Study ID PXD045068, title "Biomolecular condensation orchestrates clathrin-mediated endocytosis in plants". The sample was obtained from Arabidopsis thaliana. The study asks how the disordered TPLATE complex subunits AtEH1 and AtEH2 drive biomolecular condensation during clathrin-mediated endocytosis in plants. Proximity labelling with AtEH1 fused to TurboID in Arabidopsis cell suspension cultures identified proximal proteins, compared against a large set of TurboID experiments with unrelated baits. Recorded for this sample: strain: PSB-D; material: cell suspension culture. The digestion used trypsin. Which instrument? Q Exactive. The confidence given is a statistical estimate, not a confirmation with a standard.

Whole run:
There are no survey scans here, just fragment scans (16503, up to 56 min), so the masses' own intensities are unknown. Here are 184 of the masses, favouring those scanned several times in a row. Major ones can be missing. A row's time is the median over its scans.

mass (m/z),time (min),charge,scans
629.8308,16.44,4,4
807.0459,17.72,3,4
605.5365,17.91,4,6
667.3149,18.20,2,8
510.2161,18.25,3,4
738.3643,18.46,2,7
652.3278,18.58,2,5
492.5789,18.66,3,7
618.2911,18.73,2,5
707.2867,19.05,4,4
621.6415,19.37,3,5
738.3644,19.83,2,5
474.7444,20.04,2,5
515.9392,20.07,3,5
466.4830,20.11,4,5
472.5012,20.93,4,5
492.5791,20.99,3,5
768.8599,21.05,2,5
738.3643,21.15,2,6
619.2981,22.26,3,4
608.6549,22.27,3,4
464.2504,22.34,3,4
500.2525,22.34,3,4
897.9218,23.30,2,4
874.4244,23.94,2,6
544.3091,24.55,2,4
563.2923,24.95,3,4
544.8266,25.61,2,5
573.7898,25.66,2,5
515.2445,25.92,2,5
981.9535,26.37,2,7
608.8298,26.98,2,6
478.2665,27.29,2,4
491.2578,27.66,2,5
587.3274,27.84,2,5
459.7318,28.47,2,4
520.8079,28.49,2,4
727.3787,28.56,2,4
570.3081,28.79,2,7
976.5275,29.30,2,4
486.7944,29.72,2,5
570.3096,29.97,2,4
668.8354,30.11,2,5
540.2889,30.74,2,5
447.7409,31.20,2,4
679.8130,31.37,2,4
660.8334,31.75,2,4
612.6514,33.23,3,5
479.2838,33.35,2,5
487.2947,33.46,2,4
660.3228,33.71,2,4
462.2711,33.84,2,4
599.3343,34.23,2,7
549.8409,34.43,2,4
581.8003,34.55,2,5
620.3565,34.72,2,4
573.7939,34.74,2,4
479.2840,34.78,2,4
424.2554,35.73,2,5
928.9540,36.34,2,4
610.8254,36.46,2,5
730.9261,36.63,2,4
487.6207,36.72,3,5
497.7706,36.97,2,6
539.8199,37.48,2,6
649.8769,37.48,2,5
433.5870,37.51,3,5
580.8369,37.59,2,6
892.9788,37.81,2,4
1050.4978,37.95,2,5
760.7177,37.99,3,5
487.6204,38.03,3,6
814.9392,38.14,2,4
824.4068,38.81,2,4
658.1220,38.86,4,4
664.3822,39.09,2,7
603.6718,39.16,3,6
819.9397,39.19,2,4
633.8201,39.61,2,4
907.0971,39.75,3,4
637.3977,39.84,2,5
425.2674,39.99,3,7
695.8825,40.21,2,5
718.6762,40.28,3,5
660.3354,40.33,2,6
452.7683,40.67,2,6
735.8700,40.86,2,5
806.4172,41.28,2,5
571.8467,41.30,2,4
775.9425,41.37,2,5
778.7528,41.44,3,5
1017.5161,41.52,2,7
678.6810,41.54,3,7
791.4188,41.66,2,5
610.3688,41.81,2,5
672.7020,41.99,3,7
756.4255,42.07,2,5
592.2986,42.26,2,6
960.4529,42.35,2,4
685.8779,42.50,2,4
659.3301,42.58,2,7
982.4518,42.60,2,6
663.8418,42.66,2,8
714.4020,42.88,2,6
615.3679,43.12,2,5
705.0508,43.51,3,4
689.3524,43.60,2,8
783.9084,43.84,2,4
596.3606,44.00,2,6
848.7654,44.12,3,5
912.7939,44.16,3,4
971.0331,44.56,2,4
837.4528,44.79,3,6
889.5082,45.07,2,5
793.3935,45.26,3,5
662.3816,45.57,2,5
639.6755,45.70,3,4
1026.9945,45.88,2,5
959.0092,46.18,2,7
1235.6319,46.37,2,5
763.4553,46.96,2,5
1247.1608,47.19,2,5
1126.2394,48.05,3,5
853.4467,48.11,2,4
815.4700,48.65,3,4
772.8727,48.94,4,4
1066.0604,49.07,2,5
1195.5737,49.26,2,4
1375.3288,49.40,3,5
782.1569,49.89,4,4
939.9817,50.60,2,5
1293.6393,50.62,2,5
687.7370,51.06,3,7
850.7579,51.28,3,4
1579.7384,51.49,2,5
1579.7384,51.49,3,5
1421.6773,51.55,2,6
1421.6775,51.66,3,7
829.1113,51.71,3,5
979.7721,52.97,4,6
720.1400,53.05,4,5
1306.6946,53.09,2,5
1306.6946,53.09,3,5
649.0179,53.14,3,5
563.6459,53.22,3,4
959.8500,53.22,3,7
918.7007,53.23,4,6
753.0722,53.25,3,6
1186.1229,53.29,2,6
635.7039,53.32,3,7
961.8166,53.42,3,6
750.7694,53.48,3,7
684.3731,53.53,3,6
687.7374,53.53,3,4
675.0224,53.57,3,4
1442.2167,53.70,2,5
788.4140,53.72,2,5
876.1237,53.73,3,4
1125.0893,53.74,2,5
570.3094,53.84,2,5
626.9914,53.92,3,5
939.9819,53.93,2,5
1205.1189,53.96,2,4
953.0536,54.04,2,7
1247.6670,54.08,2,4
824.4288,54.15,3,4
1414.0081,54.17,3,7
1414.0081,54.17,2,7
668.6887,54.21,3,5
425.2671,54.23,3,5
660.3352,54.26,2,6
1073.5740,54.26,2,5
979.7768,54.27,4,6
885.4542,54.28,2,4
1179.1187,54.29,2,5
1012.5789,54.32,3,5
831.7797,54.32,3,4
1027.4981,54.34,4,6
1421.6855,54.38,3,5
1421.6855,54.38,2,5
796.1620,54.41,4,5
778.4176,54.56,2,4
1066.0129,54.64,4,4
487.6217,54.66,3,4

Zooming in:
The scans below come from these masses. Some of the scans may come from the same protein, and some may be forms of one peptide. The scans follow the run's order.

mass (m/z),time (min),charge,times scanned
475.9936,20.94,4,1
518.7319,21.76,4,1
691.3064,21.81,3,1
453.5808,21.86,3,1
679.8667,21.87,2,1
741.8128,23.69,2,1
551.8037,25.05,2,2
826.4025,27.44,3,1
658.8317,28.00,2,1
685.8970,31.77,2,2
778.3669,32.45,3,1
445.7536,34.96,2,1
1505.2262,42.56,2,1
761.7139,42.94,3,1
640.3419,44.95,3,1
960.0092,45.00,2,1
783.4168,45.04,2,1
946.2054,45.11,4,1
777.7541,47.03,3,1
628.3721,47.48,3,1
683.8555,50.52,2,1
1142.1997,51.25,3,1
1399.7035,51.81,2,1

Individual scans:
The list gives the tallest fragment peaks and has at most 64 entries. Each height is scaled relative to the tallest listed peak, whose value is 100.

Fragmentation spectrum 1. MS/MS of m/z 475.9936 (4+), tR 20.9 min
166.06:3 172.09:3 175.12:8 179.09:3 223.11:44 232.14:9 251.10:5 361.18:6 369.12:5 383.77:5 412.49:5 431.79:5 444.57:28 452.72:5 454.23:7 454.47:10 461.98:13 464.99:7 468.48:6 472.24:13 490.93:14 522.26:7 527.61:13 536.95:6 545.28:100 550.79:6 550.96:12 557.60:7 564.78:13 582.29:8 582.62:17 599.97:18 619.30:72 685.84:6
Likeliest peptide: unassigned

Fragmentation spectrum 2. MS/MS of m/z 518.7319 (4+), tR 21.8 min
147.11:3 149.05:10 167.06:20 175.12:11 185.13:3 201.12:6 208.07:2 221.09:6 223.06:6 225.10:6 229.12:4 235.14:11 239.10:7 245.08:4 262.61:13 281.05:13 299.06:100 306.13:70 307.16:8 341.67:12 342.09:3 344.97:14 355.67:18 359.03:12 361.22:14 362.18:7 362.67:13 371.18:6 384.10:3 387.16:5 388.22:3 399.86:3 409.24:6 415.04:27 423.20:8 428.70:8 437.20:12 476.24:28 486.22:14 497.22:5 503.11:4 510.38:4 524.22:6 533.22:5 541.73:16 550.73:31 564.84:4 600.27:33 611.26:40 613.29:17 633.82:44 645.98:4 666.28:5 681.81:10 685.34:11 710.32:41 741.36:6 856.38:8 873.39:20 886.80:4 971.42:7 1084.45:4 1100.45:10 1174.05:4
Likeliest peptide: SHRDDVYVEDDQHDSVR
Conf.: very strong
Other possibilities: none
Protein: Protein kinase domain-containing protein (AN1_LOCUS6378, A0A654EQ67)
Peak assignments: 175.12 = y1 | 361.22 = y3 | 476.24 = y4 | 307.16 = y5++ | 741.36 = y6 | 371.18 = y6++ | 856.38 = y7 | 428.70 = y7++ | 971.42 = y8 | 486.22 = y8++ | 1100.45 = y9 | 550.73 = y9++ | 600.27 = y10++ | 681.81 = y11++ | 225.10 = b2 | 611.26 = b5 | 306.13 = b5++ | 710.32 = b6 | 355.67 = b6++ | 873.39 = b7 | 437.20 = b7++ | 666.28 = b11++ | 362.18 = y6-H2O++ | 362.67 = y6-NH3++ | 541.73 = y9-H2O++ | 201.12 = internal VE-CO | 229.12 = internal VE | 245.08 = internal ED | 524.22 = internal HRDD

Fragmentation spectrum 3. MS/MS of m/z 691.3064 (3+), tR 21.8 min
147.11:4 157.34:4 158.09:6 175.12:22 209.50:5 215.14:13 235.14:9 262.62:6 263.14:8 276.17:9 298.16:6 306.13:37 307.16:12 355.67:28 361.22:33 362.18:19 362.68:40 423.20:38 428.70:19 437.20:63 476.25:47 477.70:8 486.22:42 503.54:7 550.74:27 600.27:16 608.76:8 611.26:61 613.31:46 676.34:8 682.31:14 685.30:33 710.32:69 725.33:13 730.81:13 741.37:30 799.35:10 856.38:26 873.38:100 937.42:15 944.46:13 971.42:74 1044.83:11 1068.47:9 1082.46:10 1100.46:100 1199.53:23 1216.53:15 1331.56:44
The same neutral mass as scan 2, in a different charge state and at about the same time. Recurring here: scan 2's y6, y7, y7++, y8, y8++, y9, y9++ and y10++.
Likeliest peptide: SHRDDVYVEDDQHDSVR
Conf.: very strong
Other possibilities: none
Protein: Protein kinase domain-containing protein (AN1_LOCUS6378, A0A654EQ67)
Peak assignments: 175.12 = y1 | 361.22 = y3 | 476.25 = y4 | 613.31 = y5 | 307.16 = y5++ | 741.37 = y6 | 856.38 = y7 | 428.70 = y7++ | 971.42 = y8 | 486.22 = y8++ | 1100.46 = y9 | 550.74 = y9++ | 1199.53 = y10 | 600.27 = y10++ | 611.26 = b5 | 306.13 = b5++ | 710.32 = b6 | 355.67 = b6++ | 873.38 = b7 | 437.20 = b7++ | 1216.53 = b10 | 608.76 = b10++ | 1331.56 = b11 | 158.09 = y1-NH3 | 362.18 = y6-H2O++ | 362.68 = y6-NH3++ | 477.70 = y8-NH3++ | 1082.46 = y9-H2O | 685.30 = precursor-H2O+++ | 235.14 = internal VY-CO | 263.14 = internal VY

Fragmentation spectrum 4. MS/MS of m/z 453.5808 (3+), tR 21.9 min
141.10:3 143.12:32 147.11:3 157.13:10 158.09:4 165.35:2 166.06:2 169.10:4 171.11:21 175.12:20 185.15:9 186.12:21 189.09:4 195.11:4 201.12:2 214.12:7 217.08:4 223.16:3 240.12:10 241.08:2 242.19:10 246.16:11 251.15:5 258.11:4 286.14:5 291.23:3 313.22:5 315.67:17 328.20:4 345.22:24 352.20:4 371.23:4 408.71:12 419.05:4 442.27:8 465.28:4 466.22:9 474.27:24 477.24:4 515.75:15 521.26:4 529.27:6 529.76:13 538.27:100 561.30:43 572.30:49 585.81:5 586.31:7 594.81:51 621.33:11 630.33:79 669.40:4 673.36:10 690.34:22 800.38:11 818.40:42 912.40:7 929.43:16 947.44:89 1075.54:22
Likeliest peptide: VAIKEQESEVAR
Conf.: very strong
Other possibilities: none
Protein: Protein kinase domain-containing protein (AN1_LOCUS6378, A0A654EQ67)
Peak assignments: 175.12 = y1 | 246.16 = y2 | 345.22 = y3 | 474.27 = y4 | 561.30 = y5 | 690.34 = y6 | 818.40 = y7 | 947.44 = y8 | 1075.54 = y9 | 538.27 = y9++ | 594.81 = y10++ | 630.33 = y11++ | 171.11 = b2 | 669.40 = b6 | 158.09 = y1-NH3 | 328.20 = y3-NH3 | 800.38 = y7-H2O | 929.43 = y8-H2O | 529.27 = y9-H2O++ | 529.76 = y9-NH3++ | 585.81 = y10-H2O++ | 586.31 = y10-NH3++ | 621.33 = y11-H2O++ | 143.12 = a2 | 189.09 = internal ES-CO | 217.08 = internal ES | 242.19 = internal IK | 258.11 = internal EQ | 313.22 = internal AIK | 371.23 = internal IKE | 442.27 = internal AIKE

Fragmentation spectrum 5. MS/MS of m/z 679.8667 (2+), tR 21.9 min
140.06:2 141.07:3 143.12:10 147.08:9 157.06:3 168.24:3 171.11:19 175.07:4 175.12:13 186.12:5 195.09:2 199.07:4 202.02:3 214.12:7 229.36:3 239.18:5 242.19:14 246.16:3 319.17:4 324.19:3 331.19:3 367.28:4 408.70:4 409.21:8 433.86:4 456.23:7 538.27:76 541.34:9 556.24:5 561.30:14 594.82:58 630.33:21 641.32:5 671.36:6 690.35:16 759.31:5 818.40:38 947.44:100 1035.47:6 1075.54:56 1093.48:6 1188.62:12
Same neutral mass as scan 4, at another charge and at about the same time. Shared peaks include scan 4's y5, y6, y7, y8, y9, y9++, y10++ and y11++.
Likeliest peptide: VAIKEQESEVAR
Conf.: very strong
Other possibilities: none
Protein: Protein kinase domain-containing protein (AN1_LOCUS6378, A0A654EQ67)
Peak assignments: 175.12 = y1 | 246.16 = y2 | 561.30 = y5 | 690.35 = y6 | 818.40 = y7 | 947.44 = y8 | 1075.54 = y9 | 538.27 = y9++ | 1188.62 = y10 | 594.82 = y10++ | 630.33 = y11++ | 171.11 = b2 | 541.34 = b5 | 143.12 = a2 | 671.36 = precursor-NH3++ | 242.19 = internal IK

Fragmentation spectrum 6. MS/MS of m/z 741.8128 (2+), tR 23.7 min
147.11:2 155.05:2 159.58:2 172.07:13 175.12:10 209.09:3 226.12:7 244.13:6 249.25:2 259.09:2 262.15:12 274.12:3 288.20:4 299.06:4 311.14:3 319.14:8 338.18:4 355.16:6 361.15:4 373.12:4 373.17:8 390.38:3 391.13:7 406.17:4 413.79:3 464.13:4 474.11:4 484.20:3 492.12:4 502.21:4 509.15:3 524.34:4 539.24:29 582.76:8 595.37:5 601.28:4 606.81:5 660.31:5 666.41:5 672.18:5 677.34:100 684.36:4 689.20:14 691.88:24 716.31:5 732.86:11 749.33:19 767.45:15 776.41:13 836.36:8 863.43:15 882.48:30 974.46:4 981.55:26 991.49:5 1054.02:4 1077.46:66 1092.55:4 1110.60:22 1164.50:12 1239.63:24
Likeliest peptide: GNFSPGSSPSGMDSR
Conf.: strong
Other possibilities: none
Protein: RNA-binding (RRM/RBD/RNP motifs) family protein (At3g21100, A0A1I9LQK5)
Peak assignments: 175.12 = y1 | 262.15 = y2 | 749.33 = y7 | 836.36 = y8 | 1077.46 = y11 | 539.24 = y11++ | 1164.50 = y12 | 582.76 = y12++ | 172.07 = b2 | 319.14 = b3 | 406.17 = b4 | 155.05 = b2-NH3 | 716.31 = b8-H2O | 391.13 = internal SGMD
Probably mixed in: DKEEVDTAAHVIR, charge 2, m/z 741.88; its peaks: 244.13 = b2 | 288.20 = y2 | 373.17 = b3 | 502.21 = b4 | 595.37 = y5 | 601.28 = b5 | 666.41 = y6 | 767.45 = y7 | 882.48 = y8 | 981.55 = y9 | 1110.60 = y10 | 1239.63 = y11

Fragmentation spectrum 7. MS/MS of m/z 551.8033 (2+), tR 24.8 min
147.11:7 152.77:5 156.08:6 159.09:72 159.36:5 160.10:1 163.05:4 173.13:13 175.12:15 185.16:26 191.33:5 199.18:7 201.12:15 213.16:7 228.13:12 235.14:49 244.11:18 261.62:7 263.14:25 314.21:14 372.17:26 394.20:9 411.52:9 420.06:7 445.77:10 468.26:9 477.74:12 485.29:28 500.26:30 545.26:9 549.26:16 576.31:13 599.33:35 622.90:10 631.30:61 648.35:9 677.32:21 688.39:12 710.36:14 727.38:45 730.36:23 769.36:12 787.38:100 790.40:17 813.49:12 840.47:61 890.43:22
Likeliest peptide: YVIQNPNVR
Conf.: very strong
Other possibilities: none
Protein: Cullin-4 (CUL4, Q8LGH4)
Peak assignments: 175.12 = y1 | 485.29 = y4 | 599.33 = y5 | 727.38 = y6 | 840.47 = y7 | 263.14 = b2 | 468.26 = y4-NH3 | 710.36 = y6-NH3 | 235.14 = a2
Probably mixed in: AGWGVMTSHR, charge 2, m/z 551.27; its peaks: 372.17 = b4 | 500.26 = y4 | 631.30 = y5 | 730.36 = y6 | 787.38 = y7

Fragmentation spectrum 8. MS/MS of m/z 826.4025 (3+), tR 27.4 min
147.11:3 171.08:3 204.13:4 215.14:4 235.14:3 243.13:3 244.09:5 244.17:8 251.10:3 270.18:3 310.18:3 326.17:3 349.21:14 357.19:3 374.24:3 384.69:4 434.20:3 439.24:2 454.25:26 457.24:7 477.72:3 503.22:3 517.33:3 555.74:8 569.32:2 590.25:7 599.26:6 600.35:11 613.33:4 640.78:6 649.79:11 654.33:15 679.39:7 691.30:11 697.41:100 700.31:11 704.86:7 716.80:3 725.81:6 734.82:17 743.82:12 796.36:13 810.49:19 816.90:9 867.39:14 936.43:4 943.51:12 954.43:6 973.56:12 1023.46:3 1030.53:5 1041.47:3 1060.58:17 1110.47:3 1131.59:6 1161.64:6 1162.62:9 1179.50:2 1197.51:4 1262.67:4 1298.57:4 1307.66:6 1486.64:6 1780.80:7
Likeliest peptide: DQTSHQVASSSSTTSYLPPMKPK
Conf.: very strong
Other possibilities: none
Protein: TOM1-like protein 9 (TOL9, Q8L860)
Peak assignments: 147.11 = y1 | 244.17 = y2 | 600.35 = y5 | 697.41 = y6 | 349.21 = y6++ | 810.49 = y7 | 973.56 = y8 | 1060.58 = y9 | 1161.64 = y10 | 1262.67 = y11 | 244.09 = b2 | 796.36 = b7 | 867.39 = b8 | 434.20 = b8++ | 954.43 = b9 | 477.72 = b9++ | 1041.47 = b10 | 1780.80 = b17 | 936.43 = b9-H2O | 1023.46 = b10-H2O | 1110.47 = b11-H2O | 555.74 = b11-H2O++ | 1197.51 = b12-H2O | 599.26 = b12-H2O++ | 1298.57 = b13-H2O | 649.79 = b13-H2O++ | 700.31 = b14-H2O++ | 1486.64 = b15-H2O | 743.82 = b15-H2O++ | 251.10 = internal SY | 357.19 = internal PMK | 439.24 = internal LPPM | 454.25 = internal PPMK

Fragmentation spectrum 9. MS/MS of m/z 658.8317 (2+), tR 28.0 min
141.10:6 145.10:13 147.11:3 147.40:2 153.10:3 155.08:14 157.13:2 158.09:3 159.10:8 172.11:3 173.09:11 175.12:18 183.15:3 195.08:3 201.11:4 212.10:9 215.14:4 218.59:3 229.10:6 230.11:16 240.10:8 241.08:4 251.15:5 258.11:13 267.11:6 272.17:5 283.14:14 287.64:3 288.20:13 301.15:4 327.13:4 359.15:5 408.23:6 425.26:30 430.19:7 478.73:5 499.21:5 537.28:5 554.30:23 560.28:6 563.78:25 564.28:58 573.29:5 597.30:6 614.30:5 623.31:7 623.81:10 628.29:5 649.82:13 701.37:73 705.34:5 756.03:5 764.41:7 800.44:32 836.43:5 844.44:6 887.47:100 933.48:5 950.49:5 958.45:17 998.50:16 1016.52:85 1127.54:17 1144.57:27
Likeliest peptide: ATQESVFEHLR
Conf.: very strong
Other possibilities: none
Protein: Transcriptional corepressor SEUSS (SEU, Q8W234)
Peak assignments: 175.12 = y1 | 288.20 = y2 | 425.26 = y3 | 554.30 = y4 | 701.37 = y5 | 800.44 = y6 | 887.47 = y7 | 1016.52 = y8 | 1144.57 = y9 | 623.31 = y10++ | 173.09 = b2 | 301.15 = b3 | 430.19 = b4 | 158.09 = y1-NH3 | 408.23 = y3-NH3 | 537.28 = y4-NH3 | 998.50 = y8-H2O | 1127.54 = y9-NH3 | 563.78 = y9-H2O++ | 155.08 = b2-H2O | 283.14 = b3-H2O | 499.21 = b5-H2O | 145.10 = a2 | 649.82 = precursor-H2O++ | 212.10 = internal TQ-H2O | 230.11 = internal TQ | 240.10 = internal QE-H2O | 251.15 = internal HL | 258.11 = internal QE | 267.11 = internal EH | 359.15 = internal TQE | 623.81 = y10++ isotope

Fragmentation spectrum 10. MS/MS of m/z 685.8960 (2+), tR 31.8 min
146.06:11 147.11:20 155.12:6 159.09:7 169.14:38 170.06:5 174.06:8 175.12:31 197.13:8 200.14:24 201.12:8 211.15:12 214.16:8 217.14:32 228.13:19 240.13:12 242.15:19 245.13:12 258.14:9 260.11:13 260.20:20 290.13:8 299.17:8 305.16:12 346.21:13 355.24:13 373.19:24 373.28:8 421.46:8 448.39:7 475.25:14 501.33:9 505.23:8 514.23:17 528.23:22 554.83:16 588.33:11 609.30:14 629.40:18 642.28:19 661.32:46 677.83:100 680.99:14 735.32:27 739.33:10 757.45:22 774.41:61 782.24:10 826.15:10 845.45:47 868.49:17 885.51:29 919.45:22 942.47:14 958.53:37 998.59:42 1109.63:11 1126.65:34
Likeliest peptide: LMQLQQQQLLK
Conf.: very strong
Other possibilities: none
Protein: Transcriptional corepressor SEUSS (SEU, Q8W234)
Peak assignments: 147.11 = y1 | 260.20 = y2 | 373.28 = y3 | 501.33 = y4 | 629.40 = y5 | 757.45 = y6 | 885.51 = y7 | 998.59 = y8 | 1126.65 = y9 | 245.13 = b2 | 373.19 = b3 | 868.49 = y7-NH3 | 1109.63 = y9-NH3 | 217.14 = a2 | 355.24 = internal QLL

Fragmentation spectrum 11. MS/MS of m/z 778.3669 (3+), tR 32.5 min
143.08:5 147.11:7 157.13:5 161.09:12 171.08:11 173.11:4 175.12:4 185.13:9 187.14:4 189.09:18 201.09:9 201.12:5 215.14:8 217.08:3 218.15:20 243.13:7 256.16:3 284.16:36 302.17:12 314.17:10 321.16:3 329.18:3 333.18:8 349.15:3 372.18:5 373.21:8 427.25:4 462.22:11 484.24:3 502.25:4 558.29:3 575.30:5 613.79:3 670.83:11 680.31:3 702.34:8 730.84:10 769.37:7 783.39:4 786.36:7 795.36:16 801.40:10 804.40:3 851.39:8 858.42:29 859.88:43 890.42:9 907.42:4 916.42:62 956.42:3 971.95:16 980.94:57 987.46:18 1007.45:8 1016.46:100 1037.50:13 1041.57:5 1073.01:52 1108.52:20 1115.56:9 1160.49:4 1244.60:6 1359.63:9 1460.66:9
Likeliest peptide: STLAELEETDEKEGPEIEDAK
Conf.: very strong
Other possibilities: none
Protein: Tubulin-folding cofactor A (TFCA, O04350)
Peak assignments: 147.11 = y1 | 218.15 = y2 | 333.18 = y3 | 462.22 = y4 | 575.30 = y5 | 801.40 = y7 | 858.42 = y8 | 987.46 = y9 | 1115.56 = y10 | 558.29 = y10++ | 1244.60 = y11 | 1359.63 = y12 | 680.31 = y12++ | 1460.66 = y13 | 730.84 = y13++ | 795.36 = y14++ | 859.88 = y15++ | 916.42 = y16++ | 980.94 = y17++ | 1016.46 = y18++ | 1073.01 = y19++ | 189.09 = b2 | 302.17 = b3 | 373.21 = b4 | 502.25 = b5 | 201.12 = y2-NH3 | 783.39 = y7-H2O | 613.79 = y11-H2O++ | 786.36 = y14-H2O++ | 907.42 = y16-H2O++ | 971.95 = y17-H2O++ | 1007.45 = y18-H2O++ | 171.08 = b2-H2O | 284.16 = b3-H2O | 484.24 = b5-H2O | 161.09 = a2 | 157.13 = internal LA-CO | 185.13 = internal LA | 187.14 = internal TL-CO | 201.09 = internal AE | 215.14 = internal TL | 217.08 = internal TD | 243.13 = internal EL | 314.17 = internal LAE | 372.18 = internal ELE | 427.25 = internal LAEL
Probably mixed in: GSGFVAFSTPEEATR, charge 2, m/z 778.37; its peaks: 175.12 = y1 | 349.15 = b4 | 702.34 = y6 | 890.42 = y8 | 1108.52 = y10

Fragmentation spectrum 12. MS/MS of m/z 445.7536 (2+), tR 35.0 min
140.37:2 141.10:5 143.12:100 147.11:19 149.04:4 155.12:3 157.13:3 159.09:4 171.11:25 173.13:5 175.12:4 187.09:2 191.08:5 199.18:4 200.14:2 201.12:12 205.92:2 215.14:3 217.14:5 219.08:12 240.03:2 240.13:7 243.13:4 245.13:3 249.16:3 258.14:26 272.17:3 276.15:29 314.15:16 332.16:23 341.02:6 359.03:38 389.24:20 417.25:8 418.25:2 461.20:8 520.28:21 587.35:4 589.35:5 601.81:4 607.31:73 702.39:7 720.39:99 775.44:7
Likeliest peptide: GLLSMIEK
Conf.: very strong
Other possibilities: none
Protein: Cullin-4 (CUL4, Q8LGH4)
Peak assignments: 147.11 = y1 | 276.15 = y2 | 389.24 = y3 | 520.28 = y4 | 607.31 = y5 | 720.39 = y6 | 171.11 = b2 | 258.14 = y2-H2O | 702.39 = y6-H2O | 143.12 = a2 | 173.13 = internal LS-CO | 191.08 = internal SM-CO | 201.12 = internal LS | 215.14 = internal IE-CO | 217.14 = internal MI-CO | 219.08 = internal SM | 243.13 = internal IE | 245.13 = internal MI | 314.15 = internal LSM-H2O | 332.16 = internal LSM | 461.20 = internal SMIE

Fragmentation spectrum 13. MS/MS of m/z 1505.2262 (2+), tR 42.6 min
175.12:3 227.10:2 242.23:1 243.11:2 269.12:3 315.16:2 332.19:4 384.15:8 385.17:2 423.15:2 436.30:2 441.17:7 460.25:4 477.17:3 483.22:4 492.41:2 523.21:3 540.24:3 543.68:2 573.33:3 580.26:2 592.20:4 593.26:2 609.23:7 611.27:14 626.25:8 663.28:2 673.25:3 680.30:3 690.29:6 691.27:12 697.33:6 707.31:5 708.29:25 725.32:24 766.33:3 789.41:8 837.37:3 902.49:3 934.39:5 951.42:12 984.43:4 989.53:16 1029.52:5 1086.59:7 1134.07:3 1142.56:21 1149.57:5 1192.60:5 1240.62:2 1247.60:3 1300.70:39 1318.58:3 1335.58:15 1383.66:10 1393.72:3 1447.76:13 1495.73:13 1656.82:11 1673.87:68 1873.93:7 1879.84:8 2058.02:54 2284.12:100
Likeliest peptide: NAGPGNDVPEPSAEPEFPTLSLSEIQNAK via the M+1 peak
Conf.: very strong
Other possibilities: none
Protein: TOM1-like protein 9 (TOL9, Q8L860)
Peak assignments: 332.19 = y3 | 460.25 = y4 | 573.33 = y5 | 789.41 = y7 | 902.49 = y8 | 989.53 = y9 | 1300.70 = y12 | 1447.76 = y13 | 1673.87 = y15 | 1873.93 = y17 | 2058.02 = y19 | 1029.52 = y19++ | 2284.12 = y21 | 1142.56 = y21++ | 1383.66 = y26++ | 243.11 = b3 | 626.25 = b7 | 725.32 = b8 | 951.42 = b10 | 1335.58 = b14 | 315.16 = y3-NH3 | 1656.82 = y15-NH3 | 1134.07 = y21-NH3++ | 1240.62 = y23-H2O++ | 609.23 = b7-NH3 | 707.31 = b8-H2O | 708.29 = b8-NH3 | 934.39 = b10-NH3 | 697.33 = a8 | 1495.73 = precursor-H2O++ | 227.10 = internal PE | 269.12 = internal PGN | 384.15 = internal PGND | 385.17 = internal EPSA | 483.22 = internal PGNDV | 611.27 = internal PEPSAE

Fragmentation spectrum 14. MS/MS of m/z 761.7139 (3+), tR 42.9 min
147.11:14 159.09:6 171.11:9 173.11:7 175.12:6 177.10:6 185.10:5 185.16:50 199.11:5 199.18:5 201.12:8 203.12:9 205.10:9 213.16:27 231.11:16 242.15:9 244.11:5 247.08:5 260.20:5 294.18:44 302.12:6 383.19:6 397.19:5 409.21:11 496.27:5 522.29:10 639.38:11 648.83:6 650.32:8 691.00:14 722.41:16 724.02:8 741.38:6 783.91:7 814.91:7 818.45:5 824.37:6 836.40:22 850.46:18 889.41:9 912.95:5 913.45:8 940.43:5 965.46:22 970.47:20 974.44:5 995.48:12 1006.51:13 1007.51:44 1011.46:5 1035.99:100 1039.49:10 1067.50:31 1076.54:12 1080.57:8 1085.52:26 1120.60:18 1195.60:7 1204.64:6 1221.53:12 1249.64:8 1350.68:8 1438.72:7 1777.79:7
Likeliest peptide: IVMDEEKDKDMVQSLLDFK
Conf.: very strong
Other possibilities: none
Protein: Cullin-4 (CUL4, Q8LGH4)
Peak assignments: 147.11 = y1 | 294.18 = y2 | 409.21 = y3 | 522.29 = y4 | 722.41 = y6 | 850.46 = y7 | 1080.57 = y9 | 1195.60 = y10 | 1438.72 = y12 | 783.91 = y13++ | 912.95 = y15++ | 970.47 = y16++ | 1035.99 = y17++ | 691.00 = y17+++ | 1085.52 = y18++ | 724.02 = y18+++ | 213.16 = b2 | 995.48 = b17++ | 185.16 = a2 | 247.08 = internal MD | 913.45 = y15++ isotope

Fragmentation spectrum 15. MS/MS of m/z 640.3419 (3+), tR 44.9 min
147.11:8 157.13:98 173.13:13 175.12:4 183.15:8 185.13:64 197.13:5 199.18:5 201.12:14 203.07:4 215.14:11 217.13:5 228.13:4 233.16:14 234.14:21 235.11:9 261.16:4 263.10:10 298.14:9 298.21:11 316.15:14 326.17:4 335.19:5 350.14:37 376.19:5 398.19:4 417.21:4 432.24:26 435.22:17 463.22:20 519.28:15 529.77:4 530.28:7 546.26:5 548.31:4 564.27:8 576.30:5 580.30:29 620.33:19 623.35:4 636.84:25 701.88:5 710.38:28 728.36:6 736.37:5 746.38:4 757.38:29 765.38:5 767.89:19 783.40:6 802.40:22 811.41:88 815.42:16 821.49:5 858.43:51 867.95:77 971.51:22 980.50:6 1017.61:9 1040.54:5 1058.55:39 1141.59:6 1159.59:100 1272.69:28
Likeliest peptide: AIISDFITSLTHTSPTSK
Conf.: very strong
Other possibilities: none
Protein: Protein EXORDIUM (EXO, Q9ZPE7)
Peak assignments: 147.11 = y1 | 335.19 = y3 | 432.24 = y4 | 519.28 = y5 | 620.33 = y6 | 757.38 = y7 | 858.43 = y8 | 971.51 = y9 | 1058.55 = y10 | 1159.59 = y11 | 580.30 = y11++ | 1272.69 = y12 | 636.84 = y12++ | 710.38 = y13++ | 767.89 = y14++ | 811.41 = y15++ | 867.95 = y16++ | 185.13 = b2 | 298.21 = b3 | 1040.54 = y10-H2O | 1141.59 = y11-H2O | 802.40 = y15-H2O++ | 157.13 = a2 | 173.13 = internal IS-CO | 197.13 = internal IT-H2O | 201.12 = internal IS | 203.07 = internal SD | 215.14 = internal IT | 233.16 = internal FI-CO | 235.11 = internal DF-CO | 261.16 = internal FI | 263.10 = internal DF | 298.14 = internal ISD-H2O | 316.15 = internal ISD | 350.14 = internal SDF | 376.19 = internal DFI | 463.22 = internal ISDF

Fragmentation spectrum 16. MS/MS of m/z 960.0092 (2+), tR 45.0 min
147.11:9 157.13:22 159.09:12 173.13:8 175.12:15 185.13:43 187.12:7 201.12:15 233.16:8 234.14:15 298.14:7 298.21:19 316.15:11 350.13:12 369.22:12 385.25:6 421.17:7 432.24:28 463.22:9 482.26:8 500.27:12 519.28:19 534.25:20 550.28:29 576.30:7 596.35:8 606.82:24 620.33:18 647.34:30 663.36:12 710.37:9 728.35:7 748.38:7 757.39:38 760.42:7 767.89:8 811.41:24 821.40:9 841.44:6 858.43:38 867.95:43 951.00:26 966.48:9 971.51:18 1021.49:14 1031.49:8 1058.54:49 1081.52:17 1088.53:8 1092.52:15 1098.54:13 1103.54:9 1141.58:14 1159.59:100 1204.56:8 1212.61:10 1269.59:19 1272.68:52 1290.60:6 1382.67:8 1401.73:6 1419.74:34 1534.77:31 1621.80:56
The same neutral mass as scan 15, in a different charge state and at about the same time. Recurring here: scan 15's y9, y10, y11, y12, y13++, y14++, y15++ and y16++.
Likeliest peptide: AIISDFITSLTHTSPTSK
Conf.: very strong
Other possibilities: none
Protein: Protein EXORDIUM (EXO, Q9ZPE7)
Peak assignments: 147.11 = y1 | 234.14 = y2 | 432.24 = y4 | 519.28 = y5 | 620.33 = y6 | 757.39 = y7 | 858.43 = y8 | 971.51 = y9 | 1058.54 = y10 | 1159.59 = y11 | 1272.68 = y12 | 1419.74 = y13 | 710.37 = y13++ | 1534.77 = y14 | 767.89 = y14++ | 1621.80 = y15 | 811.41 = y15++ | 867.95 = y16++ | 185.13 = b2 | 298.21 = b3 | 385.25 = b4 | 500.27 = b5 | 647.34 = b6 | 760.42 = b7 | 1141.58 = y11-H2O | 1401.73 = y13-H2O | 482.26 = b5-H2O | 157.13 = a2 | 951.00 = precursor-H2O++ | 173.13 = internal IS-CO | 201.12 = internal IS | 298.14 = internal ISD-H2O | 316.15 = internal ISD | 350.13 = internal SDF | 463.22 = internal ISDF

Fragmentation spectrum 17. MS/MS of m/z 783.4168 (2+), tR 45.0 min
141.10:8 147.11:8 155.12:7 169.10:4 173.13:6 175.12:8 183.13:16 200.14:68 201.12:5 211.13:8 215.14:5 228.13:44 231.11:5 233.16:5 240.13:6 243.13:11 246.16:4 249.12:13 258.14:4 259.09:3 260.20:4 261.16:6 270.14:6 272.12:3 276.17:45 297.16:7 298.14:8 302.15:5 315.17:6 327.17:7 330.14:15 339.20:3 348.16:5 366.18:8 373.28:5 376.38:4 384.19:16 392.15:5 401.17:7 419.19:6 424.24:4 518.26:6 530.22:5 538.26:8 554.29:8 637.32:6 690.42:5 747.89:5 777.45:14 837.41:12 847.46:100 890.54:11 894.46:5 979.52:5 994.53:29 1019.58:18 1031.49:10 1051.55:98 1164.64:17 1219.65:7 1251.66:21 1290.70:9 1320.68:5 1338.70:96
Likeliest peptide: NISSLGFPLVFDTR
Conf.: very strong
Other possibilities: none
Protein: a variant or close relative of Protein kinase domain-containing protein (AN1_LOCUS6378, A0A654EQ67)
Peak assignments: 175.12 = y1 | 276.17 = y2 | 538.26 = y4 | 637.32 = y5 | 847.46 = y7 | 424.24 = y7++ | 994.53 = y8 | 1051.55 = y9 | 1164.64 = y10 | 1251.66 = y11 | 1338.70 = y12 | 228.13 = b2 | 315.17 = b3 | 1320.68 = y12-H2O | 297.16 = b3-H2O | 298.14 = b3-NH3 | 384.19 = b4-H2O | 554.29 = b6-H2O | 200.14 = a2 | 240.13 = internal SLG-H2O | 258.14 = internal SLG | 302.15 = internal GFP
Probably mixed in: EFAAEEISSMVLIK, charge 2, m/z 783.91; its peaks: 147.11 = y1 | 260.20 = y2 | 348.16 = b3 | 373.28 = y3 | 419.19 = b4 | 690.42 = y6 | 777.45 = y7 | 890.54 = y8 | 1019.58 = y9 | 1219.65 = y11 | 1290.70 = y12

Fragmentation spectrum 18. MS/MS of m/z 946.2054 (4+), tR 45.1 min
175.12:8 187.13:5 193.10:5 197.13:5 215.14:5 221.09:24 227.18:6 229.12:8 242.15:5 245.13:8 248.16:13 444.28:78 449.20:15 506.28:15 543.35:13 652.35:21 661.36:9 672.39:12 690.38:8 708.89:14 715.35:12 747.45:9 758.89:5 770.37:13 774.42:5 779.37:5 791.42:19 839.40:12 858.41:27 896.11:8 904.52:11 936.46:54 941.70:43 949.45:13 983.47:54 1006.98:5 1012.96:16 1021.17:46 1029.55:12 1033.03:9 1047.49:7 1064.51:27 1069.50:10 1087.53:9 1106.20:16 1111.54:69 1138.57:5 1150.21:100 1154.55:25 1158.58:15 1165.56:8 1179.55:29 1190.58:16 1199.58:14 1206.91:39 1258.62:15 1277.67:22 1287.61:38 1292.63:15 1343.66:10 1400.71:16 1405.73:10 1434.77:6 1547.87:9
Likeliest peptide: YGLDGNTIDFIGHAVALHTNDQHLDQPAFDTVMR
Conf.: very strong
Other possibilities: none
Protein: Guanosine nucleotide diphosphate dissociation inhibitor 2 (GDI2, O24653)
Peak assignments: 175.12 = y1 | 506.28 = y4 | 839.40 = y7 | 936.46 = y8 | 1064.51 = y9 | 1179.55 = y10 | 1292.63 = y11 | 715.35 = y12++ | 779.37 = y13++ | 1012.96 = y17++ | 1069.50 = y18++ | 1154.55 = y20++ | 1258.62 = y22++ | 858.41 = y23+++ | 1343.66 = y24++ | 896.11 = y24+++ | 983.47 = y26+++ | 1021.17 = y27+++ | 1150.21 = y31+++ | 1206.91 = y33+++ | 221.09 = b2 | 449.20 = b4 | 949.45 = b26+++ | 245.13 = y4-NH3++ | 1047.49 = y9-NH3 | 770.37 = y13-H2O++ | 193.10 = a2 | 941.70 = precursor-H2O++++ | 197.13 = internal TI-H2O | 215.14 = internal TI | 229.12 = internal LD | 242.15 = internal AVA

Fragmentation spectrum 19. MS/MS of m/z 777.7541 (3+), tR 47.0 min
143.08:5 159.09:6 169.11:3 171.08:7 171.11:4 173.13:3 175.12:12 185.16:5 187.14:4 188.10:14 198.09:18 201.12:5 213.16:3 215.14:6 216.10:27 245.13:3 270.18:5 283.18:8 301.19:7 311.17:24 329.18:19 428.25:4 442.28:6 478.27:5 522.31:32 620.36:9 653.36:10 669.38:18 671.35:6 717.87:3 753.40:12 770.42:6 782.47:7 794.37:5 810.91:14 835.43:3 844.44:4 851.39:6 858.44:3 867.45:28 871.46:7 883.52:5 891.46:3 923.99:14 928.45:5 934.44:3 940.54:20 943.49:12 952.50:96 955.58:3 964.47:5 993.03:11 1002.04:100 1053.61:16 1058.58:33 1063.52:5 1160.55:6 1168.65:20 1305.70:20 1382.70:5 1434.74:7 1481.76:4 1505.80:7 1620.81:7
Likeliest peptide: NTIVGILDAEHDLGTLFPIHR
Conf.: very strong
Other possibilities: none
Protein: RNA pseudouridine synthase 7 (At5g51140, Q9LU60)
Peak assignments: 175.12 = y1 | 522.31 = y4 | 669.38 = y5 | 782.47 = y6 | 883.52 = y7 | 940.54 = y8 | 1053.61 = y9 | 1168.65 = y10 | 1305.70 = y11 | 653.36 = y11++ | 1434.74 = y12 | 717.87 = y12++ | 1505.80 = y13 | 753.40 = y13++ | 1620.81 = y14 | 810.91 = y14++ | 867.45 = y15++ | 923.99 = y16++ | 952.50 = y17++ | 1002.04 = y18++ | 1058.58 = y19++ | 216.10 = b2 | 329.18 = b3 | 428.25 = b4 | 858.44 = y15-H2O++ | 943.49 = y17-H2O++ | 993.03 = y18-H2O++ | 198.09 = b2-H2O | 311.17 = b3-H2O | 188.10 = a2 | 301.19 = a3 | 171.11 = internal GI | 185.16 = internal IV-CO | 187.14 = internal TI-CO | 213.16 = internal IV | 215.14 = internal TI | 245.13 = internal FP | 270.18 = internal IVG

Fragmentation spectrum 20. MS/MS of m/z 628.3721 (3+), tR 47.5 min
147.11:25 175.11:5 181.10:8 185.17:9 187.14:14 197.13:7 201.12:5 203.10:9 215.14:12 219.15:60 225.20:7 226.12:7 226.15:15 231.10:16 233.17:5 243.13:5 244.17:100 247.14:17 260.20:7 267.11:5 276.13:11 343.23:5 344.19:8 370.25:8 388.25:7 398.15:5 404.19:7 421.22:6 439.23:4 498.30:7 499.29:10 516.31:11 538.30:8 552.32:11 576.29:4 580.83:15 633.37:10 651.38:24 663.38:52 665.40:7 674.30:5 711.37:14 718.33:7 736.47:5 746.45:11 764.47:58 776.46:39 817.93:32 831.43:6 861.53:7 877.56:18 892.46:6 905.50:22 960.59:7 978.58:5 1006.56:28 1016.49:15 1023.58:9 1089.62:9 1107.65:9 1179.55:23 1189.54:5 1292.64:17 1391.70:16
Likeliest peptide: VLSHTLLITELFQQLK
Conf.: very strong
Other possibilities: none
Protein: Cullin-4 (CUL4, Q8LGH4)
Peak assignments: 147.11 = y1 | 260.20 = y2 | 388.25 = y3 | 516.31 = y4 | 663.38 = y5 | 776.46 = y6 | 905.50 = y7 | 1006.56 = y8 | 538.30 = b5 | 651.38 = b6 | 764.47 = b7 | 877.56 = b8 | 978.58 = b9 | 1107.65 = b10 | 370.25 = y3-H2O | 498.30 = y4-H2O | 499.29 = y4-NH3 | 633.37 = b6-H2O | 746.45 = b7-H2O | 960.59 = b9-H2O | 1089.62 = b10-H2O | 185.17 = a2 | 736.47 = a7 | 404.19 = internal FQQ | 439.23 = internal LSHT

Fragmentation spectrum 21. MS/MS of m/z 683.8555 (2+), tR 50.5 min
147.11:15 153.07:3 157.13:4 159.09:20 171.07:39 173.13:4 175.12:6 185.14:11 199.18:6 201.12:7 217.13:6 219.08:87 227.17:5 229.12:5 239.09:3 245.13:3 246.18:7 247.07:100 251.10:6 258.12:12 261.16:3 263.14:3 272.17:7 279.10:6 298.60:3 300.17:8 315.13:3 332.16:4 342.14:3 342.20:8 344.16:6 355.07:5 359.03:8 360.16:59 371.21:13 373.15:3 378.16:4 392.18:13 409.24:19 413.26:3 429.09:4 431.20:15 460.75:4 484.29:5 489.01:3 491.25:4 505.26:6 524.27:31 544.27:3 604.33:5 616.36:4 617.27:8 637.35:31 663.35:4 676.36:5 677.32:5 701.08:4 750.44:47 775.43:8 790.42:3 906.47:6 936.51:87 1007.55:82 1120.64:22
Likeliest peptide: DMLAWLIDYVK
Conf.: very strong
Other possibilities: none
Protein: Dienelactone hydrolase domain-containing protein (AXX17_At3g25100, A0A178VJ10)
Peak assignments: 147.11 = y1 | 246.18 = y2 | 409.24 = y3 | 524.27 = y4 | 637.35 = y5 | 750.44 = y6 | 936.51 = y7 | 1007.55 = y8 | 1120.64 = y9 | 247.07 = b2 | 360.16 = b3 | 431.20 = b4 | 617.27 = b5 | 342.14 = b3-H2O | 219.08 = a2 | 332.16 = a3 | 199.18 = internal LI-CO | 201.12 = internal ID-CO | 227.17 = internal LI | 229.12 = internal ID | 251.10 = internal DY-CO | 258.12 = internal AW | 263.14 = internal YV | 272.17 = internal WL-CO | 279.10 = internal DY | 300.17 = internal WL | 342.20 = internal LID | 371.21 = internal LAW | 378.16 = internal DYV | 392.18 = internal IDY | 484.29 = internal LAWL | 491.25 = internal IDYV | 505.26 = internal LIDY | 159.09 = Imm-W

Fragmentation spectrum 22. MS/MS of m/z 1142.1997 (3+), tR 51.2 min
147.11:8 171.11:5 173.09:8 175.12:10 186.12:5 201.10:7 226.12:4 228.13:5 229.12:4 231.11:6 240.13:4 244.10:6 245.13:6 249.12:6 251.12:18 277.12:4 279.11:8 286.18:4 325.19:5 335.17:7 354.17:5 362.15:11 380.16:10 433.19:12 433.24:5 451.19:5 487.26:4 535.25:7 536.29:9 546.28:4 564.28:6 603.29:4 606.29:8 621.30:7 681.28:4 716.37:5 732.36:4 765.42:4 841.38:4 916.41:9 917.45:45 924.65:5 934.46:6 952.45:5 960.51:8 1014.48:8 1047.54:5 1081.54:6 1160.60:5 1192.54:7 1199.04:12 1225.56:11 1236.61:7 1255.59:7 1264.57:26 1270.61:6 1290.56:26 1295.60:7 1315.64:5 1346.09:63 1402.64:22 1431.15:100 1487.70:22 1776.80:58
Likeliest peptide: MFTALGIYMESFEKPFLEGTSEFYAAEGMK
Conf.: very strong
Other possibilities: none
Protein: Cullin-4 (CUL4, Q8LGH4)
Peak assignments: 147.11 = y1 | 335.17 = y3 | 535.25 = y5 | 606.29 = y6 | 916.41 = y8 | 1290.56 = y12 | 1776.80 = y16 | 1199.04 = y21++ | 1264.57 = y22++ | 1346.09 = y23++ | 1402.64 = y24++ | 1431.15 = y25++ | 1487.70 = y26++ | 279.11 = b2 | 380.16 = b3 | 451.19 = b4 | 564.28 = b5 | 621.30 = b6 | 362.15 = b3-H2O | 433.19 = b4-H2O | 546.28 = b5-H2O | 603.29 = b6-H2O | 716.37 = b7-H2O | 251.12 = a2 | 536.29 = a5 | 171.11 = internal LG | 173.09 = internal TA | 231.11 = internal FT-H2O | 245.13 = internal PF | 249.12 = internal FT | 277.12 = internal FE | 286.18 = internal TAL | 433.24 = internal FTAL

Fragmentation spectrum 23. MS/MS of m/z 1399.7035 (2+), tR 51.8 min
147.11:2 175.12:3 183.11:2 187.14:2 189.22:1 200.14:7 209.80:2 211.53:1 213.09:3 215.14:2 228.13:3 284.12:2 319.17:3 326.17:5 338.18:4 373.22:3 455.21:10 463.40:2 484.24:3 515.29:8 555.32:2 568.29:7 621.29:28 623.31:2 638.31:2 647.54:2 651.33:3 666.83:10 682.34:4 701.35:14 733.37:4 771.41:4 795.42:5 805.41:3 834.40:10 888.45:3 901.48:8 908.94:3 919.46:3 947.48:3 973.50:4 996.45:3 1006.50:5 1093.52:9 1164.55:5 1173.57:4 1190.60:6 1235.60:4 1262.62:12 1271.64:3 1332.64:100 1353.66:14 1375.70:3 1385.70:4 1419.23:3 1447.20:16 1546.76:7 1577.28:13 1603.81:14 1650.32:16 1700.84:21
Likeliest peptide: no confident match
Part of the spectrum fits: SLTLENLFGSAFMNELQSIGEPVSGR, charge 2, m/z 1398.69; its peaks: 175.12 = y1 | 319.17 = y3 | 515.29 = y5 | 701.35 = y7 | 901.48 = y9 | 1385.70 = y13

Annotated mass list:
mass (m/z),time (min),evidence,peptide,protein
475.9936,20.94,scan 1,unknown,-
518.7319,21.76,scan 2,SHRDDVYVEDDQHDSVR,Protein kinase domain-containing protein (A0A654EQ67)
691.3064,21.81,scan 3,SHRDDVYVEDDQHDSVR,Protein kinase domain-containing protein (A0A654EQ67)
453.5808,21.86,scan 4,VAIKEQESEVAR,Protein kinase domain-containing protein (A0A654EQ67)
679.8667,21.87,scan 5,VAIKEQESEVAR,Protein kinase domain-containing protein (A0A654EQ67)
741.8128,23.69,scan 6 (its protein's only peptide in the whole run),GNFSPGSSPSGMDSR,RNA-binding (RRM/RBD/RNP motifs) family protein (A0A1I9LQK5) (rests on one peptide)
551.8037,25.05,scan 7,YVIQNPNVR,CUL4
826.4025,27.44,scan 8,DQTSHQVASSSSTTSYLPPMKPK,TOL9
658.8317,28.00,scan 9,ATQESVFEHLR,SEU
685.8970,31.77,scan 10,LMQLQQQQLLK,SEU
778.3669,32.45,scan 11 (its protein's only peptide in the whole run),STLAELEETDEKEGPEIEDAK,TFCA (rests on one peptide)
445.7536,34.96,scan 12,GLLSMIEK,CUL4
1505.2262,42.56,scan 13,NAGPGNDVPEPSAEPEFPTLSLSEIQNAK via the M+1 peak,TOL9
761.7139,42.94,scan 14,IVMDEEKDKDMVQSLLDFK,CUL4
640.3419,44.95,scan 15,AIISDFITSLTHTSPTSK,EXO
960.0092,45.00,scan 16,AIISDFITSLTHTSPTSK,EXO
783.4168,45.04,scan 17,NISSLGFPLVFDTR,a variant or close relative of Protein kinase domain-containing protein (A0A654EQ67)
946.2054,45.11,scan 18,YGLDGNTIDFIGHAVALHTNDQHLDQPAFDTVMR,GDI2
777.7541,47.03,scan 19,NTIVGILDAEHDLGTLFPIHR,At5g51140
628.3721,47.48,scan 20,VLSHTLLITELFQQLK,CUL4
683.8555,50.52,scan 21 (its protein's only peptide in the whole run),DMLAWLIDYVK,Dienelactone hydrolase domain-containing protein (A0A178VJ10) (rests on one peptide)
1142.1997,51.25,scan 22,MFTALGIYMESFEKPFLEGTSEFYAAEGMK,CUL4
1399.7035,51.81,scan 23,unknown,-

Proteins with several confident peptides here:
- Scans 2, 3, 4, 5 and 17: 3 peptides of Protein kinase domain-containing protein (AN1_LOCUS6378, A0A654EQ67) or of its close relatives.
- Scans 7, 12, 14, 20 and 22: 5 peptides of Cullin-4 (CUL4, Q8LGH4). These scans cover residues 193-201, 228-235, 253-282, 383-401 and 742-757 of its 792 residues.
- Scans 8 and 13: 2 peptides of TOM1-like protein 9 (TOL9, Q8L860). These scans cover residues 165-193 and 623-645 of its 675 residues.
- Scans 9 and 10: 2 peptides of Transcriptional corepressor SEUSS (SEU, Q8W234). These scans cover residues 263-273 and 424-434 of its 877 residues.